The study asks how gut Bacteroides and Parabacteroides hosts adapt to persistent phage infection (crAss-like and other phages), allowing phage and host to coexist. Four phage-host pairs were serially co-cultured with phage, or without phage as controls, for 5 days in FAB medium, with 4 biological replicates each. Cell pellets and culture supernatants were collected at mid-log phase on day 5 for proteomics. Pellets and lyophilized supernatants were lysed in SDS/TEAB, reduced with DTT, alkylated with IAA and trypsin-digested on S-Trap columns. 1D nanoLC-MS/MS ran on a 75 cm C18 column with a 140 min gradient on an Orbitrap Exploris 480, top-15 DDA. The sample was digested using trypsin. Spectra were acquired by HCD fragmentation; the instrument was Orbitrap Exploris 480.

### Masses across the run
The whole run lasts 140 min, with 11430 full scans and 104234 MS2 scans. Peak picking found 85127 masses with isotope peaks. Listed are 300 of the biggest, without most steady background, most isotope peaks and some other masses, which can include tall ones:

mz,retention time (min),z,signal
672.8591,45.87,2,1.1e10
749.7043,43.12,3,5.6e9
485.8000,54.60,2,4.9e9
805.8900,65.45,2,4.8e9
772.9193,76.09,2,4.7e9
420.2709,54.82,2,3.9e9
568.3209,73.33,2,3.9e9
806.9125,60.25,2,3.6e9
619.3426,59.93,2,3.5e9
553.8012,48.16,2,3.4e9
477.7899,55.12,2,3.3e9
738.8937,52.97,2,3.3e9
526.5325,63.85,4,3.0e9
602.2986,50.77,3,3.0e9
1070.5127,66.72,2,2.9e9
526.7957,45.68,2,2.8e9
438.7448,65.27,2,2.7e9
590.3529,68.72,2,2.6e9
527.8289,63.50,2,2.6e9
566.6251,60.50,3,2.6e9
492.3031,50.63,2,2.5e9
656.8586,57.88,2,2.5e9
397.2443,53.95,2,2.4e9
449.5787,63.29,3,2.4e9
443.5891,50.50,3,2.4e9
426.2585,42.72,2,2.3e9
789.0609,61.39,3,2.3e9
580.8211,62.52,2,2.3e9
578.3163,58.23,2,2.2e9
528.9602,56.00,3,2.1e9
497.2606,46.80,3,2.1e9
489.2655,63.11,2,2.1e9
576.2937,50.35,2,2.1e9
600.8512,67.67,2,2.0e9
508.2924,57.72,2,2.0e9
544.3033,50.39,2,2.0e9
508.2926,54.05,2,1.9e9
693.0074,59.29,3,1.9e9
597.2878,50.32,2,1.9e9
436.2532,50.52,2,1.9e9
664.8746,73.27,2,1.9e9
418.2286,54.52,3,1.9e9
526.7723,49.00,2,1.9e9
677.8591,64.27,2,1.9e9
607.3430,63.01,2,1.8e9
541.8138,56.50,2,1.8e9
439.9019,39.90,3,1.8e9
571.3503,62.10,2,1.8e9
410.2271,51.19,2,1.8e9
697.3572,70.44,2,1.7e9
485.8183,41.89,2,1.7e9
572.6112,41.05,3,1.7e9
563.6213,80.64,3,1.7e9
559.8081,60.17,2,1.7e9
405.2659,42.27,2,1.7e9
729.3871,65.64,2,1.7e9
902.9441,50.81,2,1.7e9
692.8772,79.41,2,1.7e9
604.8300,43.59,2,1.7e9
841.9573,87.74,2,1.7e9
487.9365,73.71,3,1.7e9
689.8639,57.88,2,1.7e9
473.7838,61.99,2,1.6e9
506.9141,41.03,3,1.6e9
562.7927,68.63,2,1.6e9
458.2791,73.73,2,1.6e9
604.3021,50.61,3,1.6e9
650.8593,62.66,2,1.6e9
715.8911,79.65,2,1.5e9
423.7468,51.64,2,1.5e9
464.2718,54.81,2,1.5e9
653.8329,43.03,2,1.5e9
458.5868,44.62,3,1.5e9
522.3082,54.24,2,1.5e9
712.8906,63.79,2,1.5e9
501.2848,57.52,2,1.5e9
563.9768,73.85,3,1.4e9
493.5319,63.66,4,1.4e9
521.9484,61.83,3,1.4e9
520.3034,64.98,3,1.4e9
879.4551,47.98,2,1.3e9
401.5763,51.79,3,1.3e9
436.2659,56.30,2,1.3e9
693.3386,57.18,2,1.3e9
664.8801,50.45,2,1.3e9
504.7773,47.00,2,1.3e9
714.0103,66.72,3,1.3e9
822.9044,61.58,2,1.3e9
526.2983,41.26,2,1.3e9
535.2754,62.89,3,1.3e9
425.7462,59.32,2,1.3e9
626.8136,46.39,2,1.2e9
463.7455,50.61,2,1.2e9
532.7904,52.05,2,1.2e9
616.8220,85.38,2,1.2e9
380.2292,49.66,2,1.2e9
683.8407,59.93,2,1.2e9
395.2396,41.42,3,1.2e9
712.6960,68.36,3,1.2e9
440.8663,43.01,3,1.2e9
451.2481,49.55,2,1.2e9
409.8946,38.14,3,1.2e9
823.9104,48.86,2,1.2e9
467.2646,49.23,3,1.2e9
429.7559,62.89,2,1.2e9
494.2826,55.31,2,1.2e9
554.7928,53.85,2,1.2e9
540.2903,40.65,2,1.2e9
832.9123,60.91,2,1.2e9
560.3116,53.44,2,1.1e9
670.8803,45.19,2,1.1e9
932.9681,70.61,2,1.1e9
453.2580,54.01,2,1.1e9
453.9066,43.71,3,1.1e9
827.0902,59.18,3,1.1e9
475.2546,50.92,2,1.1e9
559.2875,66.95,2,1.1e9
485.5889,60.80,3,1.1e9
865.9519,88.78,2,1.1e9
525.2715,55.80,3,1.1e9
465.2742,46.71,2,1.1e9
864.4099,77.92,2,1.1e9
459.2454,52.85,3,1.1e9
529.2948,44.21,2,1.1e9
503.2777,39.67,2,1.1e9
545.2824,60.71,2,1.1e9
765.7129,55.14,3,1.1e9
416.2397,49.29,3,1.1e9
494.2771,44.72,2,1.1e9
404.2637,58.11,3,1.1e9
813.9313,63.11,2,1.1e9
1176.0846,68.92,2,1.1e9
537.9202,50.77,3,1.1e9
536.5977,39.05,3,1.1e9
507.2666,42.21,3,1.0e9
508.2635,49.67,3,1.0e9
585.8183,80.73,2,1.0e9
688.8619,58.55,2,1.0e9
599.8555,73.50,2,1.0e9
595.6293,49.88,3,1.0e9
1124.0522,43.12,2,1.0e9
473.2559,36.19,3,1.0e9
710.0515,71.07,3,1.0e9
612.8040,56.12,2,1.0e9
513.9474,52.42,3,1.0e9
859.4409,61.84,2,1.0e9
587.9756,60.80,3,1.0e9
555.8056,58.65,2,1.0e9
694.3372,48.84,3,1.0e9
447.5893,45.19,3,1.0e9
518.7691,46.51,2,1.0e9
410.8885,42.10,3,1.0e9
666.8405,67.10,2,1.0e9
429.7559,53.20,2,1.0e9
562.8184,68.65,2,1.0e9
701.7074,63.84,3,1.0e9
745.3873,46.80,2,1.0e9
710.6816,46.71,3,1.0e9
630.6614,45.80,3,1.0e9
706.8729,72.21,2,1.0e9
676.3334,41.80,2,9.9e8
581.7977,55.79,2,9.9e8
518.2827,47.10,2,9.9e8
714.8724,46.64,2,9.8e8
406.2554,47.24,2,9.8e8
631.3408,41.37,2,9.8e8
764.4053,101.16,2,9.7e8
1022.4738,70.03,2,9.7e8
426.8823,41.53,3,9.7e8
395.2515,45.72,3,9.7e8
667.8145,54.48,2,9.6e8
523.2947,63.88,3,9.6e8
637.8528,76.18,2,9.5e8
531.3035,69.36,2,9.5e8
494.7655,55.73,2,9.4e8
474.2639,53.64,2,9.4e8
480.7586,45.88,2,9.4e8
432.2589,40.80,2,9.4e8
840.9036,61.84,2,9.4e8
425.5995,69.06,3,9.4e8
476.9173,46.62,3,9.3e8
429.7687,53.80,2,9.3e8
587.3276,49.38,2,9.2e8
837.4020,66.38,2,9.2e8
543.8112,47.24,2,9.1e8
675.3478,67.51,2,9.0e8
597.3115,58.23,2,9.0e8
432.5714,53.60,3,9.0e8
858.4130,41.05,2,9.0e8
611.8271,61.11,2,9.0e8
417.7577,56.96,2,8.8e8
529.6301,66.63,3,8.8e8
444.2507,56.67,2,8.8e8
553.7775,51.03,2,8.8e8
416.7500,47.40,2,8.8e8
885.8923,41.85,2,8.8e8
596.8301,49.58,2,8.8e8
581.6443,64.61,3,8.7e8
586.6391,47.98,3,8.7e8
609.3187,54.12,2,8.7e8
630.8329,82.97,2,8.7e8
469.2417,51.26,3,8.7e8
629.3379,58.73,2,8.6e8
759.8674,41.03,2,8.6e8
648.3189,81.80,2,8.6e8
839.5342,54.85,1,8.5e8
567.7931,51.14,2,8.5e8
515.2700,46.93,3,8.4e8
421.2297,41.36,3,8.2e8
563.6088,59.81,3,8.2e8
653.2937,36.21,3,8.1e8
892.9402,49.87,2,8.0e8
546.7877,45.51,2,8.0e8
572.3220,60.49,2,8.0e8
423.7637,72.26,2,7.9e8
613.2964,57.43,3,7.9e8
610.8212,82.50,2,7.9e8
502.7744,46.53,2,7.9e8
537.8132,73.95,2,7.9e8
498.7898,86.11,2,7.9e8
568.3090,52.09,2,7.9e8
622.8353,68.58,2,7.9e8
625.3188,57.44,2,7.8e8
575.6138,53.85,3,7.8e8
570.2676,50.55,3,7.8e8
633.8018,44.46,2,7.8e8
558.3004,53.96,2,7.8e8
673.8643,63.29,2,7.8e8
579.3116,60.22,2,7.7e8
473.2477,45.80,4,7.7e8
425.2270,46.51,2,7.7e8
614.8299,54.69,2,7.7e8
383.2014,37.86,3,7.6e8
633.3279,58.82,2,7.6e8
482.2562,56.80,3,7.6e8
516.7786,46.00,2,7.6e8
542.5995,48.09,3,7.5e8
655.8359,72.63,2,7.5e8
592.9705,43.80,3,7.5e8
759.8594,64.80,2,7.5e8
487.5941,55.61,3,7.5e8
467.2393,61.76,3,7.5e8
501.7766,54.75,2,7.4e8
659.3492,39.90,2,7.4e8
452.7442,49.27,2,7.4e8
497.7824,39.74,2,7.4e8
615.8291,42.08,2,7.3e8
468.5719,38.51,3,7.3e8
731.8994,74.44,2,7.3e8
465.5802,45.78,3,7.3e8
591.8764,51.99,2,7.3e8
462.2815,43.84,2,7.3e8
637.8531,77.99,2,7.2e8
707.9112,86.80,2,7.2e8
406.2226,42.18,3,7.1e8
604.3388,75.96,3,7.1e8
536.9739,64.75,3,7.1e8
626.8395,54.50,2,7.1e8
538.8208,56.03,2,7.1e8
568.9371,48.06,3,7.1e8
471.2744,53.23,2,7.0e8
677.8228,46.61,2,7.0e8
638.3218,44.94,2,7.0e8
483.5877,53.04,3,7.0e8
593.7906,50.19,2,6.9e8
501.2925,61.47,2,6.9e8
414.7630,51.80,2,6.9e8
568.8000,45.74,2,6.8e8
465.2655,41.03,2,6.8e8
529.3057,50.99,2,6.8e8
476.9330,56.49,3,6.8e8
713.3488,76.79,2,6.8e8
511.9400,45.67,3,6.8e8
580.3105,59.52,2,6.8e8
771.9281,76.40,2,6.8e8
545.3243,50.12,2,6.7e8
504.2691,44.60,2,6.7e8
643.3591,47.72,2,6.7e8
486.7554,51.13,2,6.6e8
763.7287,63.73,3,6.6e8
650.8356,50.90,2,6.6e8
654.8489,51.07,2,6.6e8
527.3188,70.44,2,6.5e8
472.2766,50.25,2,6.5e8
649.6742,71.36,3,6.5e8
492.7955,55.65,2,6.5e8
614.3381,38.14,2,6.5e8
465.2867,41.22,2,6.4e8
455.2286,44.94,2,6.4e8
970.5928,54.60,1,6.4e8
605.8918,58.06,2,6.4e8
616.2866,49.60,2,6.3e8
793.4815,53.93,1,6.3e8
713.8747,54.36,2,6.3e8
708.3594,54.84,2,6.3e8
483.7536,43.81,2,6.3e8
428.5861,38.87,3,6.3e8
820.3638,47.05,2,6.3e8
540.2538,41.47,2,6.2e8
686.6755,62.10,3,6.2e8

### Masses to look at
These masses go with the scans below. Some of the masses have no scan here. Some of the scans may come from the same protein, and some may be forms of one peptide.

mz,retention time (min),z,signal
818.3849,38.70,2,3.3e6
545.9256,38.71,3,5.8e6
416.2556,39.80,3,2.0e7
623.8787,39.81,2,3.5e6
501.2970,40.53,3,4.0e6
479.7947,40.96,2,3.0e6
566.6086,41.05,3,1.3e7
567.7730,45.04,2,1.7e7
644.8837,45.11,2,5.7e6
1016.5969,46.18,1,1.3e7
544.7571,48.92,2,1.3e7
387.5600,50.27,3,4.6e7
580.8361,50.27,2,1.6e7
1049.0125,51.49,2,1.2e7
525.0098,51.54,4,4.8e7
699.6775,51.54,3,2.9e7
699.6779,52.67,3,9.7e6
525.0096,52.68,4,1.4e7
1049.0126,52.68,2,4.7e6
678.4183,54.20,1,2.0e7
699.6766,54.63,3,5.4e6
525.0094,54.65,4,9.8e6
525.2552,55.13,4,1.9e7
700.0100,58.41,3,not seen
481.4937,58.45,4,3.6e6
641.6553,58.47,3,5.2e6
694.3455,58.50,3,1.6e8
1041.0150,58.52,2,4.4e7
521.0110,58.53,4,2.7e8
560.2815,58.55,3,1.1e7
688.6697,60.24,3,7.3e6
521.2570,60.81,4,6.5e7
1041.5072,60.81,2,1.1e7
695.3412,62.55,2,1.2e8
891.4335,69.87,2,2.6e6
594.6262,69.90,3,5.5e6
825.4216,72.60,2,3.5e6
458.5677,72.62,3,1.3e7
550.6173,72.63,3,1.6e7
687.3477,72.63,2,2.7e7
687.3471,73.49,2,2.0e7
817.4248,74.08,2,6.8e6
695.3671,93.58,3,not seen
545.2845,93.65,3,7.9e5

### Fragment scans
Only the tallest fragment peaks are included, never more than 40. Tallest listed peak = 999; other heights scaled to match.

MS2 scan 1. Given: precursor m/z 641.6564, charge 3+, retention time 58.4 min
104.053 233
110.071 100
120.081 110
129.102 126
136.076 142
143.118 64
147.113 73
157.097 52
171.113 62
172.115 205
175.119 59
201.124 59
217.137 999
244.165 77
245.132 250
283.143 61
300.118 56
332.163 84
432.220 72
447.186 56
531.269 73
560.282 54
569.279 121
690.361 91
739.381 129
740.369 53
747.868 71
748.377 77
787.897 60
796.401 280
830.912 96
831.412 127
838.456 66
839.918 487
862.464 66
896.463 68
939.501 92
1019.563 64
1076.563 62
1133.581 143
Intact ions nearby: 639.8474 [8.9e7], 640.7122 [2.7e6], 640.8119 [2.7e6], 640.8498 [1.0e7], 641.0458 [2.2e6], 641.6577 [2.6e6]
Top hit: MISPDFVGHTVAVHNGNK [very strong]
Peak identities:
  104.053 Imm-M
  110.071 Imm-H
  120.081 Imm-F
  129.102 y_1-H2O
  143.118 int. VA-CO
  147.113 y_1
  157.097 int. VG
  171.113 int. VA
  201.124 int. IS
  217.137 a_2
  245.132 b_2
  300.118 int. SPD
  332.163 b_3
  432.220 y_4
  447.186 int. SPDF
  531.269 y_15^3
  560.282 y_16^3
  569.279 y_5
  690.361 y_13^2
  739.381 y_7
  747.868 y_14^2
  748.377 y_14^2 13C
  787.897 y_15-NH3^2
  796.401 y_15^2
  830.912 y_16-H2O^2
  831.412 y_16-NH3^2
  838.456 y_8
  839.918 y_16^2
  896.463 y_17^2
  939.501 y_9
  1076.563 y_10
  1133.581 y_11

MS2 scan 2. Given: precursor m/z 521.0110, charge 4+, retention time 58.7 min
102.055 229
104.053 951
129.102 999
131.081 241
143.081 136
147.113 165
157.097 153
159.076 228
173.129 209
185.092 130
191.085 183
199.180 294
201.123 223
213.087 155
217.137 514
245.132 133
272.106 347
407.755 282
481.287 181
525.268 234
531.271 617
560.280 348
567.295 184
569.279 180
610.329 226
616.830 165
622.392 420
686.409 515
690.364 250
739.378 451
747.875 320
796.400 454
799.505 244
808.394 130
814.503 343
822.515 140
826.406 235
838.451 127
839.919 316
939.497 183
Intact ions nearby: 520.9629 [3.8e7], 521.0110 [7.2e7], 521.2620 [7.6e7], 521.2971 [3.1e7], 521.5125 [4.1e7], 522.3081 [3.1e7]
Relative to scan 1, the neutral mass is about 158.07 Da heavier. Shared peaks include that scan's y_8, y_9, y_13^2, y_14^2, y_15^2, y_15^3, y_16^2 and y_16^3.
Top hit: ASMISPDFVGHTVAVHNGNK [very strong]
Peak identities:
  104.053 Imm-M
  129.102 y_1-H2O
  131.081 y_2^2
  147.113 y_1
  157.097 int. VG
  159.076 b_2
  173.129 int. IS-CO
  185.092 int. SP
  201.123 int. IS
  213.087 int. PD
  217.137 int. MI-CO
  245.132 int. MI
  272.106 b_3-H2O
  531.271 y_15^3
  560.280 y_16^3
  567.295 y_11^2
  569.279 y_5
  616.830 y_12^2
  690.364 y_13^2
  739.378 y_7
  747.875 y_14^2
  796.400 y_15^2
  838.451 y_8
  839.919 y_16^2
  939.497 y_9
Another precursor seems to contribute: NRPIEESLSLFKK, 3+, precursor 520.96. Ions: b_4 481.287, b_5 610.329, y_5 622.392, b_7 826.406

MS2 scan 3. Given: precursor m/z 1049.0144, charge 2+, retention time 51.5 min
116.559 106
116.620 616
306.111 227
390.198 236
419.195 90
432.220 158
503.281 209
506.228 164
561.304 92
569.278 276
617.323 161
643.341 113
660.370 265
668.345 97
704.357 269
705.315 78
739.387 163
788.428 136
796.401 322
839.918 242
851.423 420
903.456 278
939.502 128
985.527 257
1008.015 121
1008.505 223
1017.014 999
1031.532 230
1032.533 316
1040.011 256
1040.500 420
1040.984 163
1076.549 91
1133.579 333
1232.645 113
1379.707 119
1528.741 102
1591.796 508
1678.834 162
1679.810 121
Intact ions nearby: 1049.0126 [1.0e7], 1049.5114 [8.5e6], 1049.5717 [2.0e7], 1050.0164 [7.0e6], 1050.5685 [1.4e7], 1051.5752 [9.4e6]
Compared with scan 2, the neutral mass is about 16.00 Da heavier. The peaks in common include scan 2's y_5, y_7, y_9, y_15^2 and y_16^2.
Top hit: ASM[Oxidation]ISPDFVGHTVAVHNGNK [very strong]
Peak identities:
  306.111 b_3
  419.195 b_4
  432.220 y_4
  506.228 b_5
  569.278 y_5
  668.345 y_6
  739.387 y_7
  796.401 y_15^2
  839.918 y_16^2
  939.502 y_9
  1017.014 precursor-CH4SO^2
  1040.011 precursor-H2O^2
  1040.500 precursor-NH3^2
  1076.549 y_10
  1133.579 y_11
  1232.645 y_12
  1379.707 y_13
  1528.741 b_15
  1591.796 y_15
  1678.834 y_16

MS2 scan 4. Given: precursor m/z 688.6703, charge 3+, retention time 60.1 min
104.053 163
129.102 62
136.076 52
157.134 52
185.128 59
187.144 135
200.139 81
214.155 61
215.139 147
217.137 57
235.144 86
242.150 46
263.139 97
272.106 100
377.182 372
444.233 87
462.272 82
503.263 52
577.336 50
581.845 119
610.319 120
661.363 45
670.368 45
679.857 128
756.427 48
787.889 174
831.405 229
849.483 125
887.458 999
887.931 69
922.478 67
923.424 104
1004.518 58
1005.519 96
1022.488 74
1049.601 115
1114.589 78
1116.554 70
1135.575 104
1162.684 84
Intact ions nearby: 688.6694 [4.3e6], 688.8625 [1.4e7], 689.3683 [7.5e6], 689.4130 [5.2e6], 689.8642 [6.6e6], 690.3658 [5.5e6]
Top hit: ASMISPDFVGHTVAVHN[Ammonia-loss]GNK [very weak] / ASMISPDFVGHTVAVHNGN[Ammonia-loss]K [very weak]
Positional isomers that this scan does not fully resolve.
Peak identities (first sequence):
  104.053 Imm-M
  129.102 y_1-H2O
  272.106 b_3-H2O
  787.889 y_15^2
  831.405 y_16^2
  922.478 y_9
  1116.554 y_11

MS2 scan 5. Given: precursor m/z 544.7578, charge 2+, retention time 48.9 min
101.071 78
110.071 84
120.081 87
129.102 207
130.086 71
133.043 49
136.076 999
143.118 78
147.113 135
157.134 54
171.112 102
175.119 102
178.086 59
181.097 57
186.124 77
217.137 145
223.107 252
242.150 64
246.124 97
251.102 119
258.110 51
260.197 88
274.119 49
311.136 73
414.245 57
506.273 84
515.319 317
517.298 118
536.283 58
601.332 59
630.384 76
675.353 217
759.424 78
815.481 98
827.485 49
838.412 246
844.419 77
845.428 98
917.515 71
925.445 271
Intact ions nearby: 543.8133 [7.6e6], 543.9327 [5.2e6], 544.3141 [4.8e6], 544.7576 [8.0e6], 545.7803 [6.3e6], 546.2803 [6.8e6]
Top hit: YSYC[Carbamidomethyl]PSALK [very strong]
Peak identities:
  129.102 y_1-H2O
  130.086 y_1-NH3
  133.043 Imm-C(cam)
  136.076 Imm-Y
  147.113 y_1
  223.107 a_2
  251.102 b_2
  260.197 y_2
  515.319 y_5
  675.353 y_6
  838.412 y_7
  925.445 y_8

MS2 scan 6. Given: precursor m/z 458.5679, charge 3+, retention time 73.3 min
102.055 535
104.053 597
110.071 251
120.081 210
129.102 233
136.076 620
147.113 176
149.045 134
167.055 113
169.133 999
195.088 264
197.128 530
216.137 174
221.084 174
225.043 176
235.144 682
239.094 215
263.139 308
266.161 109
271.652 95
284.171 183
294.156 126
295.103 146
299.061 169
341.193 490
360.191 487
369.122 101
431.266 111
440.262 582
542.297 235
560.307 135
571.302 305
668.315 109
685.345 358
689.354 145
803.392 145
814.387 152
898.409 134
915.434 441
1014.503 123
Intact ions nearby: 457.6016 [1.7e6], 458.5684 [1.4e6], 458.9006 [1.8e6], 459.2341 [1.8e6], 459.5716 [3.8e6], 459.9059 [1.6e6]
Top hit: PVYVTENMVGHK [very strong]
Peak identities:
  102.055 Imm-E
  104.053 Imm-M
  110.071 Imm-H
  129.102 y_1-H2O
  136.076 Imm-Y
  147.113 y_1
  169.133 a_2
  195.088 int. GH
  197.128 b_2
  235.144 int. VY-CO
  263.139 int. VY
  266.161 y_2-H2O
  284.171 y_2
  294.156 int. VGH
  341.193 y_3
  360.191 b_3
  440.262 y_4
  542.297 b_5-H2O
  560.307 b_5
  571.302 y_5
  668.315 y_6-NH3
  685.345 y_6
  689.354 b_6
  803.392 b_7
  814.387 y_7
  898.409 y_8-NH3
  915.434 y_8
  1014.503 y_9

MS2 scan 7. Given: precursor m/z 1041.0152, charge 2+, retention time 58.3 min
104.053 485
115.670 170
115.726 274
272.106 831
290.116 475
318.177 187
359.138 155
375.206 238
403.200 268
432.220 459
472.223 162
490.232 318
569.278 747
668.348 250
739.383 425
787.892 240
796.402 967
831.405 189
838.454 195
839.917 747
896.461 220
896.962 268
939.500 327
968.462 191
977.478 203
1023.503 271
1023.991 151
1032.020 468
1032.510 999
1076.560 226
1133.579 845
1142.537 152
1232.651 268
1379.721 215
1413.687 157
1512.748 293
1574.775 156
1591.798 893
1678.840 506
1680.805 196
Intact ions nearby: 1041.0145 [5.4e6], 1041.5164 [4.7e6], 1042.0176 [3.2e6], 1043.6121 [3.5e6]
The same neutral mass as scan 2, in a different charge state and at about the same time. Shared peaks include scan 2's y_5, y_7, y_8, y_9, y_15^2 and y_16^2.
Top hit: ASMISPDFVGHTVAVHNGNK [very strong]
Peak identities:
  104.053 Imm-M
  272.106 b_3-H2O
  290.116 b_3
  318.177 y_3
  375.206 a_4
  403.200 b_4
  432.220 y_4
  472.223 b_5-H2O
  490.232 b_5
  569.278 y_5
  668.348 y_6
  739.383 y_7
  787.892 y_15-NH3^2
  796.402 y_15^2
  831.405 y_16-NH3^2
  838.454 y_8
  839.917 y_16^2
  896.461 y_17^2
  896.962 y_17^2 13C
  939.500 y_9
  1032.510 precursor-NH3^2
  1076.560 y_10
  1133.579 y_11
  1142.537 b_11
  1232.651 y_12
  1379.721 y_13
  1413.687 b_14
  1512.748 b_15
  1574.775 y_15-NH3
  1591.798 y_15
  1678.840 y_16

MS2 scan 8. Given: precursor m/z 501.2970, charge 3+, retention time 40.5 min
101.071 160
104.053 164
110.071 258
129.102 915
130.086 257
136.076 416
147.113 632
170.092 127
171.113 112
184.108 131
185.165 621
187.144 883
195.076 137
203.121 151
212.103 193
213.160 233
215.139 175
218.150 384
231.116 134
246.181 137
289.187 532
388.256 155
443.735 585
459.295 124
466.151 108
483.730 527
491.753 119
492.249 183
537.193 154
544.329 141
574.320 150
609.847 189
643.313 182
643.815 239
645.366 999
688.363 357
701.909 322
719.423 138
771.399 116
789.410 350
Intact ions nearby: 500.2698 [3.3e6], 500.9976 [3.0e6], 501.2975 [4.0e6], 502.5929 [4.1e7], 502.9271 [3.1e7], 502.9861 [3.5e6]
Top hit: VLAMNESGKKVVVK [strong]
Peak identities:
  104.053 Imm-M
  129.102 y_1-H2O
  130.086 y_1-NH3
  147.113 y_1
  185.165 a_2
  213.160 b_2
  246.181 y_2
  544.329 y_10^2
  609.847 y_11^2
  645.366 y_12^2
  701.909 y_13^2

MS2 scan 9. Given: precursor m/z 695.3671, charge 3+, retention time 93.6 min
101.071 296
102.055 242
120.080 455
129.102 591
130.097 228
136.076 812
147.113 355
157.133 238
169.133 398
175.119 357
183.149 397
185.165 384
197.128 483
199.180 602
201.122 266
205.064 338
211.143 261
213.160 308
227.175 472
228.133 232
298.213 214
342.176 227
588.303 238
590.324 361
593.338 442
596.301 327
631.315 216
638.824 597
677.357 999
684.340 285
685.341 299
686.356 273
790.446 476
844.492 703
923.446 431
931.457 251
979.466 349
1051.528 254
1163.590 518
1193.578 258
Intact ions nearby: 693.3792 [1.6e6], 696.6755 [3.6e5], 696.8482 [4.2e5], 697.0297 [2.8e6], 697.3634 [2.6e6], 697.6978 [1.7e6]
Top hit: unidentified

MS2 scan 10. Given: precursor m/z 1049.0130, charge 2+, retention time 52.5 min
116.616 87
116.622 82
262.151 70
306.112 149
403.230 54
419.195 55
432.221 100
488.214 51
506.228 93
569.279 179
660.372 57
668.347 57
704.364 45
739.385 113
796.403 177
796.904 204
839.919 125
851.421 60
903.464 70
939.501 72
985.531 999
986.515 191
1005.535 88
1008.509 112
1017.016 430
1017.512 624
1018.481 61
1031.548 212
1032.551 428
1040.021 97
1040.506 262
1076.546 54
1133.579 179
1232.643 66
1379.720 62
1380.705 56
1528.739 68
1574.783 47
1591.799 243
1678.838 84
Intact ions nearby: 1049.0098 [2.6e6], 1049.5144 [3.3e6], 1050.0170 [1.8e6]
Same precursor as scan 3. Shared peaks include that scan's y_9, y_11, y_12, y_13, y_15, y_15^2, y_16 and y_16^2.
Top hit: ASM[Oxidation]ISPDFVGHTVAVHNGNK [very strong]
Peak identities:
  306.112 b_3
  419.195 b_4
  432.221 y_4
  488.214 b_5-H2O
  506.228 b_5
  569.279 y_5
  668.347 y_6
  739.385 y_7
  796.403 y_15^2
  796.904 y_15^2 13C
  839.919 y_16^2
  939.501 y_9
  1017.016 precursor-CH4SO^2
  1017.512 precursor-CH4SO^2 13C
  1040.506 precursor-NH3^2
  1133.579 y_11
  1232.643 y_12
  1379.720 y_13
  1528.739 b_15
  1574.783 y_15-NH3
  1591.799 y_15
  1678.838 y_16

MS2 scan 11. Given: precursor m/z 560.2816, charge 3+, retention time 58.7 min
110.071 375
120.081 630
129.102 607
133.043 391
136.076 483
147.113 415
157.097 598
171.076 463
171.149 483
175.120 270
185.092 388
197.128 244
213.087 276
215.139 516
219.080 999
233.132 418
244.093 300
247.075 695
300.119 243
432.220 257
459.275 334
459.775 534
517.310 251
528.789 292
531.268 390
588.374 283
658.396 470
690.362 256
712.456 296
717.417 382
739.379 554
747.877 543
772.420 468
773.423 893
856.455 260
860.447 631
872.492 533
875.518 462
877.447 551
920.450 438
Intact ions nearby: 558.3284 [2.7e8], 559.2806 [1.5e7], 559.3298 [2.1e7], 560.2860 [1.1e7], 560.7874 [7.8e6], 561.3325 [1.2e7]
Compared with scan 1, this peptide measures about 244.12 Da lighter. The peaks in common include scan 1's y_1, y_4, y_7, y_13^2, y_14^2 and y_15^3.
Top hit: SPDFVGHTVAVHNGNK [strong]
Peak identities:
  110.071 Imm-H
  120.081 Imm-F
  129.102 y_1-H2O
  147.113 y_1
  157.097 a_2
  185.092 b_2
  300.119 b_3
  432.220 y_4
  531.268 y_15^3
  690.362 y_13^2
  739.379 y_7
  747.877 y_14^2

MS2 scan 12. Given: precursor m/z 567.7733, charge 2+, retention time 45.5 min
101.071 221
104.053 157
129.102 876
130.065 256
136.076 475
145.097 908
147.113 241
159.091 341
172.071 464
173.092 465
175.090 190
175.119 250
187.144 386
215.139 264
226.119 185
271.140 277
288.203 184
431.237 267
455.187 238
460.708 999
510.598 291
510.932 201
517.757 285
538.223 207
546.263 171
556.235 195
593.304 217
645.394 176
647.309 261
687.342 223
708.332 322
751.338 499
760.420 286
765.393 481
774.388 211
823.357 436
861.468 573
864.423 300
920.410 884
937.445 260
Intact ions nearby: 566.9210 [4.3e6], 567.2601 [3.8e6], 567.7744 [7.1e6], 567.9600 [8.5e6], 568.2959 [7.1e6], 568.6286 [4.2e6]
Top hit: ITPDDTGYPR [very strong]
Peak identities:
  136.076 Imm-Y
  175.119 y_1
  187.144 a_2
  215.139 b_2
  460.708 y_8^2
  593.304 y_5
  708.332 y_6
  823.357 y_7
  920.410 y_8

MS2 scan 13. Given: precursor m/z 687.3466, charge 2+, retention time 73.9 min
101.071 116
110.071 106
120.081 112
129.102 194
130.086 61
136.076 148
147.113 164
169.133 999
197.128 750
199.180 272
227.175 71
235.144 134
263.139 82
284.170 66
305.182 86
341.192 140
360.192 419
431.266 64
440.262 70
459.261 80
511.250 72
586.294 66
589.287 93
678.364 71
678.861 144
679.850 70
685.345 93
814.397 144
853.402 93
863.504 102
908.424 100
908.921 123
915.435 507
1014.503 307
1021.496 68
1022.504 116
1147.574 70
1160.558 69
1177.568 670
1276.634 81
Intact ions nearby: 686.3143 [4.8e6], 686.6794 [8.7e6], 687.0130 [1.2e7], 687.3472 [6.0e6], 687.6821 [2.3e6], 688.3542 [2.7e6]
The same neutral mass as scan 6, at another charge. Recurring here: scan 6's b_3, y_1, y_2, y_3, y_4, y_6, y_8 and y_9.
Top hit: PVYVTENMVGHK [very strong]
Peak identities:
  110.071 Imm-H
  129.102 y_1-H2O
  130.086 y_1-NH3
  136.076 Imm-Y
  147.113 y_1
  169.133 a_2
  197.128 b_2
  235.144 int. VY-CO
  263.139 int. VY
  284.170 y_2
  341.192 y_3
  360.192 b_3
  431.266 a_4
  440.262 y_4
  459.261 b_4
  589.287 y_10^2
  685.345 y_6
  915.435 y_8
  1014.503 y_9
  1177.568 y_10
  1276.634 y_11

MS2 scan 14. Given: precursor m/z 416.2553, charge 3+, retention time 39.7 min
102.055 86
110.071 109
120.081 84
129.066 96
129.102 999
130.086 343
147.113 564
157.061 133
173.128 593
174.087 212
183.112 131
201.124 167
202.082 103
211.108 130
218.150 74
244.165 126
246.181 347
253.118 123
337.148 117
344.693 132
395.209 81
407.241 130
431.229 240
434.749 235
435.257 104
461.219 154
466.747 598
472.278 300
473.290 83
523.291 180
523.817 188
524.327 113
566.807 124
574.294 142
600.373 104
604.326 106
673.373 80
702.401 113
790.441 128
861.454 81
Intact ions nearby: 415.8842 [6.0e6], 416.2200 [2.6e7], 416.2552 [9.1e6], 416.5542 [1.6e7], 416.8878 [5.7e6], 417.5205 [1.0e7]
Top hit: SLKKGPYINVK [strong]
Peak identities:
  129.102 y_1-H2O
  130.086 y_1-NH3
  147.113 y_1
  173.128 a_2
  183.112 b_2-H2O
  201.124 b_2
  246.181 y_2
  431.229 int. GPYI
  523.817 y_9^2
  790.441 y_7

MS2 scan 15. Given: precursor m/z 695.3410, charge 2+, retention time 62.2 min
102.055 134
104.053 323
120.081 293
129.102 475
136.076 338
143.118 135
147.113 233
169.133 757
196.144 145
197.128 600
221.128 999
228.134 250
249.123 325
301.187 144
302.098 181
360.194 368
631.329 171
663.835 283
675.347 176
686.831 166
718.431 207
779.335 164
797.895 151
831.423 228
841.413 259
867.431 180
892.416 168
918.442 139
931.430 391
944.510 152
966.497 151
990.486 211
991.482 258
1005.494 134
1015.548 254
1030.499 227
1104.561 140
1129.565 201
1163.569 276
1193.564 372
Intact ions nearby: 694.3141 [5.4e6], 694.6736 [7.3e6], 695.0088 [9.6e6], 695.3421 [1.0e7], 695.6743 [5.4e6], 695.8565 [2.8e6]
Against scan 6, the neutral mass is about 15.99 Da heavier. The peaks in common include that scan's b_2, b_3 and y_1. Shifted by that mass: scan 6's y_8 to 931.430, y_9 to 1030.499.
Top hit: PVYVTENM[Oxidation]VGHK [moderate]
Peak identities:
  102.055 Imm-E
  104.053 Imm-M
  129.102 y_1-H2O
  136.076 Imm-Y
  147.113 y_1
  169.133 a_2
  197.128 b_2
  360.194 b_3
  686.831 precursor-NH3^2
  867.431 y_8-CH4SO
  931.430 y_8
  966.497 y_9-CH4SO
  1030.499 y_9
  1129.565 y_10-CH4SO
  1193.564 y_10

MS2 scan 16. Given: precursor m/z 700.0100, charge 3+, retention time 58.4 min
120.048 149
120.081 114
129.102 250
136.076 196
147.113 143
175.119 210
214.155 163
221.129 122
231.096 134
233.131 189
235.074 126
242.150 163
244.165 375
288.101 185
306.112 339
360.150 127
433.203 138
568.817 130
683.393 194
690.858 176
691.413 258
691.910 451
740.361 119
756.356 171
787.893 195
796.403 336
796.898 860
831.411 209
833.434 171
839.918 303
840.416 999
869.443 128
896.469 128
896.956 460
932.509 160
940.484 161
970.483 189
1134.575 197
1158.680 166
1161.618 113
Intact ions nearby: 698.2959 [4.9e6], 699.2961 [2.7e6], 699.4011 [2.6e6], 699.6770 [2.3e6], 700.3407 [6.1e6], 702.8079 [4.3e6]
Against scan 3, this peptide measures about 0.99 Da heavier. Recurring here: that scan's b_3. Moved by the same mass, divided by the ion's charge: that scan's y_4 to 433.203, y_9 to 940.484, y_11 to 1134.575, y_15^2 to 796.898, y_16^2 to 840.416.
Top hit: ASM[Oxidation]ISPDFVGHTVAVHN[Deamidated]GNK [moderate] / ASM[Oxidation]ISPDFVGHTVAVHNGN[Deamidated]K [very weak]
Positional isomers that this scan does not fully resolve.
Peak identities (first sequence):
  120.081 Imm-F
  129.102 y_1-H2O
  147.113 y_1
  235.074 int. SM[Oxidation]
  288.101 b_3-H2O
  306.112 b_3
  433.203 y_4
  690.858 y_13^2
  740.361 y_7
  787.893 y_15-H2O^2
  796.898 y_15^2
  831.411 y_16-H2O^2
  840.416 y_16^2
  896.956 y_17^2
  940.484 y_9
  970.483 y_18^2
  1134.575 y_11

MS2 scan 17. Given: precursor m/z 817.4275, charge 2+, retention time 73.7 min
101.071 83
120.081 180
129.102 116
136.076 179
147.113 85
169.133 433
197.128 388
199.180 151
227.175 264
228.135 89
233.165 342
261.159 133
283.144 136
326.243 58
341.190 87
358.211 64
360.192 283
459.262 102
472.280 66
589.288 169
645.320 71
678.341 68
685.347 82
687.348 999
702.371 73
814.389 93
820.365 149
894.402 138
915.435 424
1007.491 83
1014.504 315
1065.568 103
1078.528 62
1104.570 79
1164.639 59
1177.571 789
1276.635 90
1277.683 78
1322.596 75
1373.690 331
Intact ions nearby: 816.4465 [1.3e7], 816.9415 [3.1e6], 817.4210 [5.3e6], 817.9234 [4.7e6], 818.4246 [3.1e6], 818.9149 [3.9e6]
Relative to scan 6, the neutral mass is about 260.16 Da heavier. Recurring here: scan 6's y_1, y_3, y_6, y_7, y_8 and y_9.
Top hit: FIPVYVTENMVGHK [very strong]
Peak identities:
  120.081 Imm-F
  129.102 y_1-H2O
  136.076 Imm-Y
  147.113 y_1
  169.133 int. PV-CO
  197.128 int. PV
  233.165 a_2
  261.159 b_2
  341.190 y_3
  358.211 b_3
  360.192 int. PVY
  459.262 int. PVYV
  589.288 y_10^2
  678.341 y_12-H2O^2
  685.347 y_6
  687.348 y_12^2
  814.389 y_7
  915.435 y_8
  1014.504 y_9
  1177.571 y_10
  1276.635 y_11
  1373.690 y_12
Another precursor seems to contribute: YFDEALSLESDSEK, 2+, precursor 816.87. Ions: y_8 894.402, y_9 1007.491, y_10 1078.528, y_12 1322.596

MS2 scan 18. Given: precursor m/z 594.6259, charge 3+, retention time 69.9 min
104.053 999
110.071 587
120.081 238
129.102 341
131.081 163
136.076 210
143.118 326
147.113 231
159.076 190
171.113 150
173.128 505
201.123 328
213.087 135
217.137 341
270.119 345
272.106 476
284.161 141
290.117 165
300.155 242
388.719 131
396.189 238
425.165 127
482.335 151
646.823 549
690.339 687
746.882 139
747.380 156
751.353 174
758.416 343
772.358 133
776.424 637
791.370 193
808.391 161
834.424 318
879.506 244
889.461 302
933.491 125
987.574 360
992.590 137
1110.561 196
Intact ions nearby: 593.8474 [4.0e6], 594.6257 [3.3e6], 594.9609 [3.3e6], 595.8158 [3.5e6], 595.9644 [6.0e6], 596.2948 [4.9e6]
Relative to scan 2, the neutral mass is about 299.16 Da lighter. The peaks in common include that scan's b_2. Moved by the same mass, divided by the ion's charge: scan 2's y_5 to 270.119 (y_2 here), y_15^2 to 646.823 (y_12^2 here), y_16^2 to 690.339 (y_13^2 here).
Top hit: ASMISPDFVGHTVAVHN [strong]
Peak identities:
  104.053 Imm-M
  110.071 Imm-H
  120.081 Imm-F
  131.081 a_2
  143.118 int. VA-CO
  159.076 b_2
  171.113 int. VA
  173.128 int. IS-CO
  201.123 int. IS
  213.087 int. PD
  270.119 y_2
  272.106 b_3-H2O
  290.117 b_3
  646.823 y_12^2
  690.339 y_13^2
  746.882 y_14^2
  747.380 y_14^2 13C
  834.424 y_8
  933.491 y_9

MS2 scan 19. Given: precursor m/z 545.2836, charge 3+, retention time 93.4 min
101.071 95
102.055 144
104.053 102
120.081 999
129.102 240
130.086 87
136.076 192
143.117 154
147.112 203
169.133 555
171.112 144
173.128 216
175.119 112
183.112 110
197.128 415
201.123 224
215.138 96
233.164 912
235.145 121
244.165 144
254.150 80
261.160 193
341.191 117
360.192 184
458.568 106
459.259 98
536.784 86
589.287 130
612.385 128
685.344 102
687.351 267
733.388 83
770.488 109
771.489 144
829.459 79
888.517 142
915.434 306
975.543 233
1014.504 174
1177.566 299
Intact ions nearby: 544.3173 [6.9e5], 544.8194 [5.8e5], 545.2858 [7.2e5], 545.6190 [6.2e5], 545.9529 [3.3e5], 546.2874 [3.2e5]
Same neutral mass as scan 17, in a different charge state, but 20 min later. Shared peaks include scan 17's y_1, y_3, y_6, y_8, y_9, y_10, y_10^2 and y_12^2.
Top hit: FIPVYVTENMVGHK [very strong]
Peak identities:
  102.055 Imm-E
  104.053 Imm-M
  120.081 Imm-F
  129.102 y_1-H2O
  130.086 y_1-NH3
  136.076 Imm-Y
  147.112 y_1
  169.133 int. PV-CO
  173.128 int. VT-CO
  183.112 int. VT-H2O
  197.128 int. PV
  201.123 int. VT
  233.164 a_2
  261.160 b_2
  341.191 y_3
  360.192 int. PVY
  458.568 y_12^3
  459.259 int. PVYV
  589.287 y_10^2
  685.344 y_6
  687.351 y_12^2
  915.434 y_8
  1014.504 y_9
  1177.566 y_10

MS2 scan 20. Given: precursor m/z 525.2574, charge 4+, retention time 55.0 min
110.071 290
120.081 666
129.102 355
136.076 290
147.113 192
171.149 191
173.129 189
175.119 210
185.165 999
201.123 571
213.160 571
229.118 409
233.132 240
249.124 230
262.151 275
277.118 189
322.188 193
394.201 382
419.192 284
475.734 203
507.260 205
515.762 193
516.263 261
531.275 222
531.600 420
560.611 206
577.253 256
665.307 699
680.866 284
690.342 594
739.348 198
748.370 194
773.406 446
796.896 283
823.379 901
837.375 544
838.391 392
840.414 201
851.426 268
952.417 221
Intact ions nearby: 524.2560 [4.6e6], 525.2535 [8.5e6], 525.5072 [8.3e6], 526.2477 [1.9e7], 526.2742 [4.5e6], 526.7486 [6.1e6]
Top hit: unknown

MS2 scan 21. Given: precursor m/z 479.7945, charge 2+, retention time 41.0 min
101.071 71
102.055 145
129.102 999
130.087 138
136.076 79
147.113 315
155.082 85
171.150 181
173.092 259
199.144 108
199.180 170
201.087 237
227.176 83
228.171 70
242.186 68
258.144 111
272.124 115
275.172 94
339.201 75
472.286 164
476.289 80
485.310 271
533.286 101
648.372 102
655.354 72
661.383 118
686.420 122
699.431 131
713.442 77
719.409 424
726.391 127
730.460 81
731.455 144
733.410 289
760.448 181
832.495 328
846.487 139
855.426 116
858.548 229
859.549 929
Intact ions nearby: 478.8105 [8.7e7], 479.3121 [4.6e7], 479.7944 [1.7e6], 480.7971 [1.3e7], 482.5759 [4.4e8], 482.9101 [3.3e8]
Top hit: VVVKTWAR [strong]
Peak identities:
  171.150 a_2
  199.144 b_2
  258.144 y_4-H2O^2
  533.286 y_4
  661.383 y_5
  713.442 b_6
  760.448 y_6

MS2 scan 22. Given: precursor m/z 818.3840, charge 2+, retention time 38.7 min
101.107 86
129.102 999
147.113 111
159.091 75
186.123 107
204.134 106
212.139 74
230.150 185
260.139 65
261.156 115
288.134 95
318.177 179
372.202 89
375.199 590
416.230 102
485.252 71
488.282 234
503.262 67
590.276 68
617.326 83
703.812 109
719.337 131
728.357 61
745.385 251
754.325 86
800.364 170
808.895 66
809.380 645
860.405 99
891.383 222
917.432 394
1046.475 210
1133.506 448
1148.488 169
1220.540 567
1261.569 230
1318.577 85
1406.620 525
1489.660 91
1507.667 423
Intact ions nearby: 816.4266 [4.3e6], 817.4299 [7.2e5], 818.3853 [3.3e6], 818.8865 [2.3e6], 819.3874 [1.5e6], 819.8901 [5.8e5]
Top hit: KTWSSEGDQEIGGGGK [very strong]
Peak identities:
  101.107 a_1
  129.102 y_1-H2O
  147.113 y_1
  159.091 Imm-W
  186.123 y_2-H2O
  204.134 y_2
  212.139 b_2-H2O
  230.150 b_2
  260.139 int. TW-CO
  261.156 y_3
  288.134 int. TW
  318.177 y_4
  375.199 y_5
  416.230 b_3
  485.252 b_4-H2O
  488.282 y_6
  503.262 b_4
  617.326 y_7
  703.812 y_14^2
  719.337 b_6
  728.357 y_8-NH3
  745.385 y_8
  809.380 precursor-H2O^2
  860.405 y_9
  891.383 b_8
  917.432 y_10
  1046.475 y_11
  1133.506 y_12
  1148.488 b_10
  1220.540 y_13
  1261.569 b_11
  1406.620 y_14
  1489.660 b_15
  1507.667 y_15

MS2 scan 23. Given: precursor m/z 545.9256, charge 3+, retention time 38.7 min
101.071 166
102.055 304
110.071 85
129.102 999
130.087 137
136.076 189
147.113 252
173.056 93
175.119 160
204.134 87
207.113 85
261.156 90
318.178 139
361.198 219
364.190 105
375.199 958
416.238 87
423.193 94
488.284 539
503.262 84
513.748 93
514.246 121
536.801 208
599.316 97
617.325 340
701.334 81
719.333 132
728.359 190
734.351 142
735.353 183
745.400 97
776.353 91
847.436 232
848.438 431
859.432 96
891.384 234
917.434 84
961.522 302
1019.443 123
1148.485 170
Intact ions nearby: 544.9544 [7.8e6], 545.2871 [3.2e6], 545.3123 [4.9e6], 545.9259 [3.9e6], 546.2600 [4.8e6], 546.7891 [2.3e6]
The same neutral mass as scan 22, in a different charge state and at about the same time. Recurring here: that scan's y_1, y_2, y_3, y_4, y_5, y_6, y_7 and y_10.
Top hit: KTWSSEGDQEIGGGGK [very strong]
Peak identities:
  101.071 Imm-Q
  102.055 Imm-E
  129.102 y_1-H2O
  130.087 y_1-NH3
  147.113 y_1
  173.056 int. GD
  204.134 y_2
  261.156 y_3
  318.178 y_4
  364.190 y_8-H2O^2
  375.199 y_5
  488.284 y_6
  503.262 b_4
  599.316 y_7-H2O
  617.325 y_7
  719.333 b_6
  728.359 y_8-NH3
  776.353 b_7
  891.384 b_8
  917.434 y_10
  1019.443 b_9
  1148.485 b_10

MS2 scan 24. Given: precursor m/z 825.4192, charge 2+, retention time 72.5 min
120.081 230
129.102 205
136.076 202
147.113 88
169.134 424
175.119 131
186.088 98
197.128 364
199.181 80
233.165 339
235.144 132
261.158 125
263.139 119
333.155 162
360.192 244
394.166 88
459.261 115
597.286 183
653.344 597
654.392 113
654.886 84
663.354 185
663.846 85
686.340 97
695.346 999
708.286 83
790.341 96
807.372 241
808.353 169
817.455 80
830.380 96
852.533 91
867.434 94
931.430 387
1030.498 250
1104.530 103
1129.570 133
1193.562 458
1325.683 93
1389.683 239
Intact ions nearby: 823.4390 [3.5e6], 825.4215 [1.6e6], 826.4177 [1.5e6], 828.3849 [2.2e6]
Compared with scan 17, this peptide measures about 15.98 Da heavier. The peaks in common include scan 17's b_2 and y_1. Shifted by that mass, divided by the ion's charge: scan 17's y_7 to 830.380, y_8 to 931.430, y_9 to 1030.498, y_10 to 1193.562, y_10^2 to 597.286.
Top hit: FIPVYVTENM[Oxidation]VGHK [strong]
Peak identities:
  120.081 Imm-F
  129.102 y_1-H2O
  136.076 Imm-Y
  147.113 y_1
  169.134 int. PV-CO
  197.128 int. PV
  233.165 a_2
  235.144 int. VY-CO
  261.158 b_2
  263.139 int. VY
  360.192 int. PVY
  459.261 int. PVYV
  597.286 y_10^2
  686.340 y_12-H2O^2
  695.346 y_12^2
  830.380 y_7
  867.434 y_8-CH4SO
  931.430 y_8
  1030.498 y_9
  1129.570 y_10-CH4SO
  1193.562 y_10
  1325.683 y_12-CH4SO
  1389.683 y_12

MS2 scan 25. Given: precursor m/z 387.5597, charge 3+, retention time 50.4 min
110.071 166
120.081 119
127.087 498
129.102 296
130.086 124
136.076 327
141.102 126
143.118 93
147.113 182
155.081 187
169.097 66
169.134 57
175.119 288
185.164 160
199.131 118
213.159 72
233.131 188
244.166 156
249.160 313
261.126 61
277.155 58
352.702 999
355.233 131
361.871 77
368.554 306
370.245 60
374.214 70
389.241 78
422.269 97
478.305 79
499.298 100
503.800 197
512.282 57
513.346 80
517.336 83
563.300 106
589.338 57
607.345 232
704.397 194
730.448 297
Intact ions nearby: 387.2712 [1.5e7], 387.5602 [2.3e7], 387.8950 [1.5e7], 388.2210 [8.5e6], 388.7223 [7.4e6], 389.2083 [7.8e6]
Top hit: GPYINVKLEK [very strong]
Peak identities:
  127.087 a_2
  129.102 y_1-H2O
  130.086 y_1-NH3
  136.076 Imm-Y
  147.113 y_1
  155.081 b_2
  368.554 y_9^3
  389.241 y_3
  422.269 y_7^2
  503.800 y_8^2
  517.336 y_4
  730.448 y_6

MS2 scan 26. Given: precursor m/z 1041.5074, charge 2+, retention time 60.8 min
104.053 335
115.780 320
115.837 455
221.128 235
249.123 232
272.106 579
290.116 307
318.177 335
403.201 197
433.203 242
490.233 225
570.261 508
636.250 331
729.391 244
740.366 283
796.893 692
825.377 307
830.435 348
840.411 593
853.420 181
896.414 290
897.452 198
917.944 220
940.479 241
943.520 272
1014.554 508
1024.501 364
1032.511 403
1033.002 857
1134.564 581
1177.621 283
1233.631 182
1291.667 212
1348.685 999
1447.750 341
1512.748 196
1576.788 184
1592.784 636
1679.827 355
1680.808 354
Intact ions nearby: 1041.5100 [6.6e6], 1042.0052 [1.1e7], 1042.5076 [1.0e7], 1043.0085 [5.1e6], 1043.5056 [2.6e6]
Compared with scan 7, the neutral mass is about 0.98 Da heavier. Recurring here: scan 7's b_3, b_4, b_5, b_15 and y_3. Moved by the same mass: scan 7's y_4 to 433.203, y_5 to 570.261, y_7 to 740.366, y_9 to 940.479, y_11 to 1134.564.
Top hit: ASMISPDFVGHTVAVHN[Deamidated]GNK [very strong]
Peak identities:
  104.053 Imm-M
  272.106 b_3-H2O
  290.116 b_3
  318.177 y_3
  403.201 b_4
  433.203 y_4
  490.233 b_5
  570.261 y_5
  740.366 y_7
  796.893 y_15^2
  840.411 y_16^2
  940.479 y_9
  1134.564 y_11
  1233.631 y_12
  1512.748 b_15
  1592.784 y_15

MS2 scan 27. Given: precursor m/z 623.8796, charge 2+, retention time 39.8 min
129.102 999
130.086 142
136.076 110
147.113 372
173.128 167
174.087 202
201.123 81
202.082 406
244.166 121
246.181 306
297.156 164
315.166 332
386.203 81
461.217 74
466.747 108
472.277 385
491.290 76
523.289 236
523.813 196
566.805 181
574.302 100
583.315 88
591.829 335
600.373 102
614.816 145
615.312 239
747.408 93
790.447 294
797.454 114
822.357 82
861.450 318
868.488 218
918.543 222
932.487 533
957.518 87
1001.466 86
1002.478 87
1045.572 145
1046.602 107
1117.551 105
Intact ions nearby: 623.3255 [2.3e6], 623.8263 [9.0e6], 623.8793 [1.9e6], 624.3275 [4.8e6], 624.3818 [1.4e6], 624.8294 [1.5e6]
Same neutral mass as scan 14, in a different charge state and at about the same time. The peaks in common include scan 14's b_2, y_1, y_2 and y_7.
Top hit: SLKKGPYINVK [very strong]
Peak identities:
  129.102 y_1-H2O
  130.086 y_1-NH3
  136.076 Imm-Y
  147.113 y_1
  173.128 a_2
  201.123 b_2
  246.181 y_2
  790.447 y_7
  918.543 y_8
Another precursor seems to contribute: NSLANM[Oxidation]KPEVK, 2+, precursor 623.83. Ions: b_2 202.082, b_3 315.166, b_4 386.203, y_4 472.277, y_5 600.373, y_6 747.408, y_7 861.450, y_8 932.487, b_9 1001.466, y_9 1045.572

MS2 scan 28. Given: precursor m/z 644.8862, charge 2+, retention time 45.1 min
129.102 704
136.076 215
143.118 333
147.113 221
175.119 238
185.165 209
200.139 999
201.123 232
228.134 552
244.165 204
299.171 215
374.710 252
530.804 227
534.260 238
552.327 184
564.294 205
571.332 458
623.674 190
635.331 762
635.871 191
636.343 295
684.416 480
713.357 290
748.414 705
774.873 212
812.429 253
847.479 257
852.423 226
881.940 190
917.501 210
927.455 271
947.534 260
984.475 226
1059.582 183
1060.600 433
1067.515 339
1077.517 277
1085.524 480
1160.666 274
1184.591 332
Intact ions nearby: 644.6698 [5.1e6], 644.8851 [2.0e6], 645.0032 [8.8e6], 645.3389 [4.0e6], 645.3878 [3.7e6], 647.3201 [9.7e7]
Top hit: KGPYINVKLEK [strong]
Peak identities:
  129.102 y_1-H2O
  136.076 Imm-Y
  147.113 y_1
  552.327 y_9^2
  635.871 precursor-H2O^2
  1160.666 y_10
Another precursor seems to contribute: VNDREVVDGTVIAM[Oxidation]NKR, 3+, precursor 644.66. Ions: y_1 175.119, y_4 564.294, y_5 635.331, b_6 713.357, y_6 748.414, b_7 812.429, y_7 847.479, b_8 927.455, b_9 984.475, b_10 1085.524, b_11 1184.591

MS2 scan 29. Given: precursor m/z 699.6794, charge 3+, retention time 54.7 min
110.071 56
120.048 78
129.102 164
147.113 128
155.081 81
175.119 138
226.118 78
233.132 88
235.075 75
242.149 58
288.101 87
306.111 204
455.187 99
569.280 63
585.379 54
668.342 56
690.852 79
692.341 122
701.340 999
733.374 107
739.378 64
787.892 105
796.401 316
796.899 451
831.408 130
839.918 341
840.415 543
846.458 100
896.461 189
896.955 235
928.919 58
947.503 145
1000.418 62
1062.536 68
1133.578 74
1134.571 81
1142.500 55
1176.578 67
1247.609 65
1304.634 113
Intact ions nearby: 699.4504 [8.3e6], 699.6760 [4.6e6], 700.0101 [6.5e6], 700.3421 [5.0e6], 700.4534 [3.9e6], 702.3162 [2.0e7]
Same neutral mass as scan 3, at another charge, but 3 min later. Shared peaks include scan 3's b_3, y_5, y_6, y_7, y_11, y_15^2 and y_16^2.
Top hit: ASM[Oxidation]ISPDFVGHTVAVHNGNK [strong]
Peak identities:
  110.071 Imm-H
  129.102 y_1-H2O
  147.113 y_1
  288.101 b_3-H2O
  306.111 b_3
  569.280 y_5
  668.342 y_6
  739.378 y_7
  787.892 y_15-NH3^2
  796.401 y_15^2
  796.899 y_15^2 13C
  831.408 y_16-NH3^2
  839.918 y_16^2
  840.415 y_16^2 13C
  896.461 y_17^2
  896.955 y_17^2 13C
  1133.578 y_11
  1134.571 y_11 13C

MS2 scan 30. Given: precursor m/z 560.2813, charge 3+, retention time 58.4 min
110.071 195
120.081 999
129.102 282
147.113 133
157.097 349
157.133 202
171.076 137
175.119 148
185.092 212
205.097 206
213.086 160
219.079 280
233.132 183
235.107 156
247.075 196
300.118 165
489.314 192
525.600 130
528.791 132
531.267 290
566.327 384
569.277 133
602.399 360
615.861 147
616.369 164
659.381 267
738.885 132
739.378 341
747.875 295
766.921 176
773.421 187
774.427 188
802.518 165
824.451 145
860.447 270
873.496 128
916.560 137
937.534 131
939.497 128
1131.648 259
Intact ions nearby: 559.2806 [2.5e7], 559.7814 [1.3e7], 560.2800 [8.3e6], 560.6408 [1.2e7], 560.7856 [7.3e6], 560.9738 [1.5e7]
The same precursor as scan 11 and at about the same time. The peaks in common include that scan's b_2, b_3, y_1, y_7, y_14^2 and y_15^3.
Top hit: SPDFVGHTVAVHNGNK [strong]
Peak identities:
  110.071 Imm-H
  120.081 Imm-F
  129.102 y_1-H2O
  147.113 y_1
  157.097 a_2
  185.092 b_2
  300.118 b_3
  531.267 y_15^3
  569.277 y_5
  739.378 y_7
  747.875 y_14^2
  939.497 y_9

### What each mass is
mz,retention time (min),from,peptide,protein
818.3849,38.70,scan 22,KTWSSEGDQEIGGGGK,Sugar-binding protein (A0A6N2WVV7)
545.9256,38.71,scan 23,KTWSSEGDQEIGGGGK,Sugar-binding protein (A0A6N2WVV7)
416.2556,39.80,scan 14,SLKKGPYINVK,rpsS
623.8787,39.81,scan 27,SLKKGPYINVK,rpsS
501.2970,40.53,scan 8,VLAMNESGKKVVVK,a variant or close relative of rpsS
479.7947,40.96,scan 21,VVVKTWAR,rpsS
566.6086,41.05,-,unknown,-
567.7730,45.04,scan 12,ITPDDTGYPR,Sugar-binding protein (A0A6N2WVV7)
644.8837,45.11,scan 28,KGPYINVKLEK,rpsS
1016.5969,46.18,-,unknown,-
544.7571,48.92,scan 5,YSYC[Carbamidomethyl]PSALK,Sugar-binding protein (A0A6N2WVV7)
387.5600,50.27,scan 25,GPYINVKLEK,rpsS
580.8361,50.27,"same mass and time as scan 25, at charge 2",GPYINVKLEK,rpsS
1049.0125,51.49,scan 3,ASM[Oxidation]ISPDFVGHTVAVHNGNK,rpsS
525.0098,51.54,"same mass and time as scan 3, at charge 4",ASM[Oxidation]ISPDFVGHTVAVHNGNK,rpsS
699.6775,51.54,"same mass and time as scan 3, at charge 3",ASM[Oxidation]ISPDFVGHTVAVHNGNK,rpsS
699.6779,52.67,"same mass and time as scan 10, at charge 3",ASM[Oxidation]ISPDFVGHTVAVHNGNK,rpsS
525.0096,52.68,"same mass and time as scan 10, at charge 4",ASM[Oxidation]ISPDFVGHTVAVHNGNK,rpsS
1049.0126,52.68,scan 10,ASM[Oxidation]ISPDFVGHTVAVHNGNK,rpsS
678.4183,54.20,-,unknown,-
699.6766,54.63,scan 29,ASM[Oxidation]ISPDFVGHTVAVHNGNK,rpsS
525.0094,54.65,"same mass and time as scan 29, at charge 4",ASM[Oxidation]ISPDFVGHTVAVHNGNK,rpsS
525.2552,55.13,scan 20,unknown,-
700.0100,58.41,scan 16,ASM[Oxidation]ISPDFVGHTVAVHN[Deamidated]GNK (site uncertain),rpsS
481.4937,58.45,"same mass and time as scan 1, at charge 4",MISPDFVGHTVAVHNGNK,rpsS
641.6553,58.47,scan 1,MISPDFVGHTVAVHNGNK,rpsS
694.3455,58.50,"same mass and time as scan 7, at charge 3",ASMISPDFVGHTVAVHNGNK,rpsS
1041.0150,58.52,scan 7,ASMISPDFVGHTVAVHNGNK,rpsS
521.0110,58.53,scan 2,ASMISPDFVGHTVAVHNGNK,rpsS
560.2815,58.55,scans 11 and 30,SPDFVGHTVAVHNGNK,rpsS
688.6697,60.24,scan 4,ASMISPDFVGHTVAVHN[Ammonia-loss]GNK (only a guess),"rpsS, if the peptide is right"
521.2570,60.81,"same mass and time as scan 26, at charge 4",ASMISPDFVGHTVAVHN[Deamidated]GNK,rpsS
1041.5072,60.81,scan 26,ASMISPDFVGHTVAVHN[Deamidated]GNK,rpsS
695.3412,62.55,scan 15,PVYVTENM[Oxidation]VGHK (uncertain),"rpsS, if the peptide is right"
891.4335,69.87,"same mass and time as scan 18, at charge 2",ASMISPDFVGHTVAVHN,rpsS
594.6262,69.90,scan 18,ASMISPDFVGHTVAVHN,rpsS
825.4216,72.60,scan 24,FIPVYVTENM[Oxidation]VGHK,rpsS
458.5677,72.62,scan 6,PVYVTENMVGHK,rpsS
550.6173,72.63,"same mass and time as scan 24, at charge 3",FIPVYVTENM[Oxidation]VGHK,rpsS
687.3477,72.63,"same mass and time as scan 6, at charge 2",PVYVTENMVGHK,rpsS
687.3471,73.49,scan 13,PVYVTENMVGHK,rpsS
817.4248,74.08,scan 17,FIPVYVTENMVGHK,rpsS
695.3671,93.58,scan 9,unknown,-
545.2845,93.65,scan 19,FIPVYVTENMVGHK,rpsS

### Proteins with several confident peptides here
- Scans 1, 2, 3, 6, 7, 8, 10, 11, 13, 14, 16, 17, 18, 19, 21, 24, 25, 26, 27, 28, 29 and 30: 11 peptides of Small ribosomal subunit protein uS19 (rpsS, Q8A480, Bacteroides thetaiotaomicron) or of its close relatives. Scans 4 and 15 may belong here too.
- Scans 5, 12, 22 and 23: 3 peptides of Sugar-binding protein (BILFYP9_03878, A0A6N2WVV7, Bacteroides intestinalis). These scans cover residues 54-62, 174-189 and 316-325 of its 381 residues.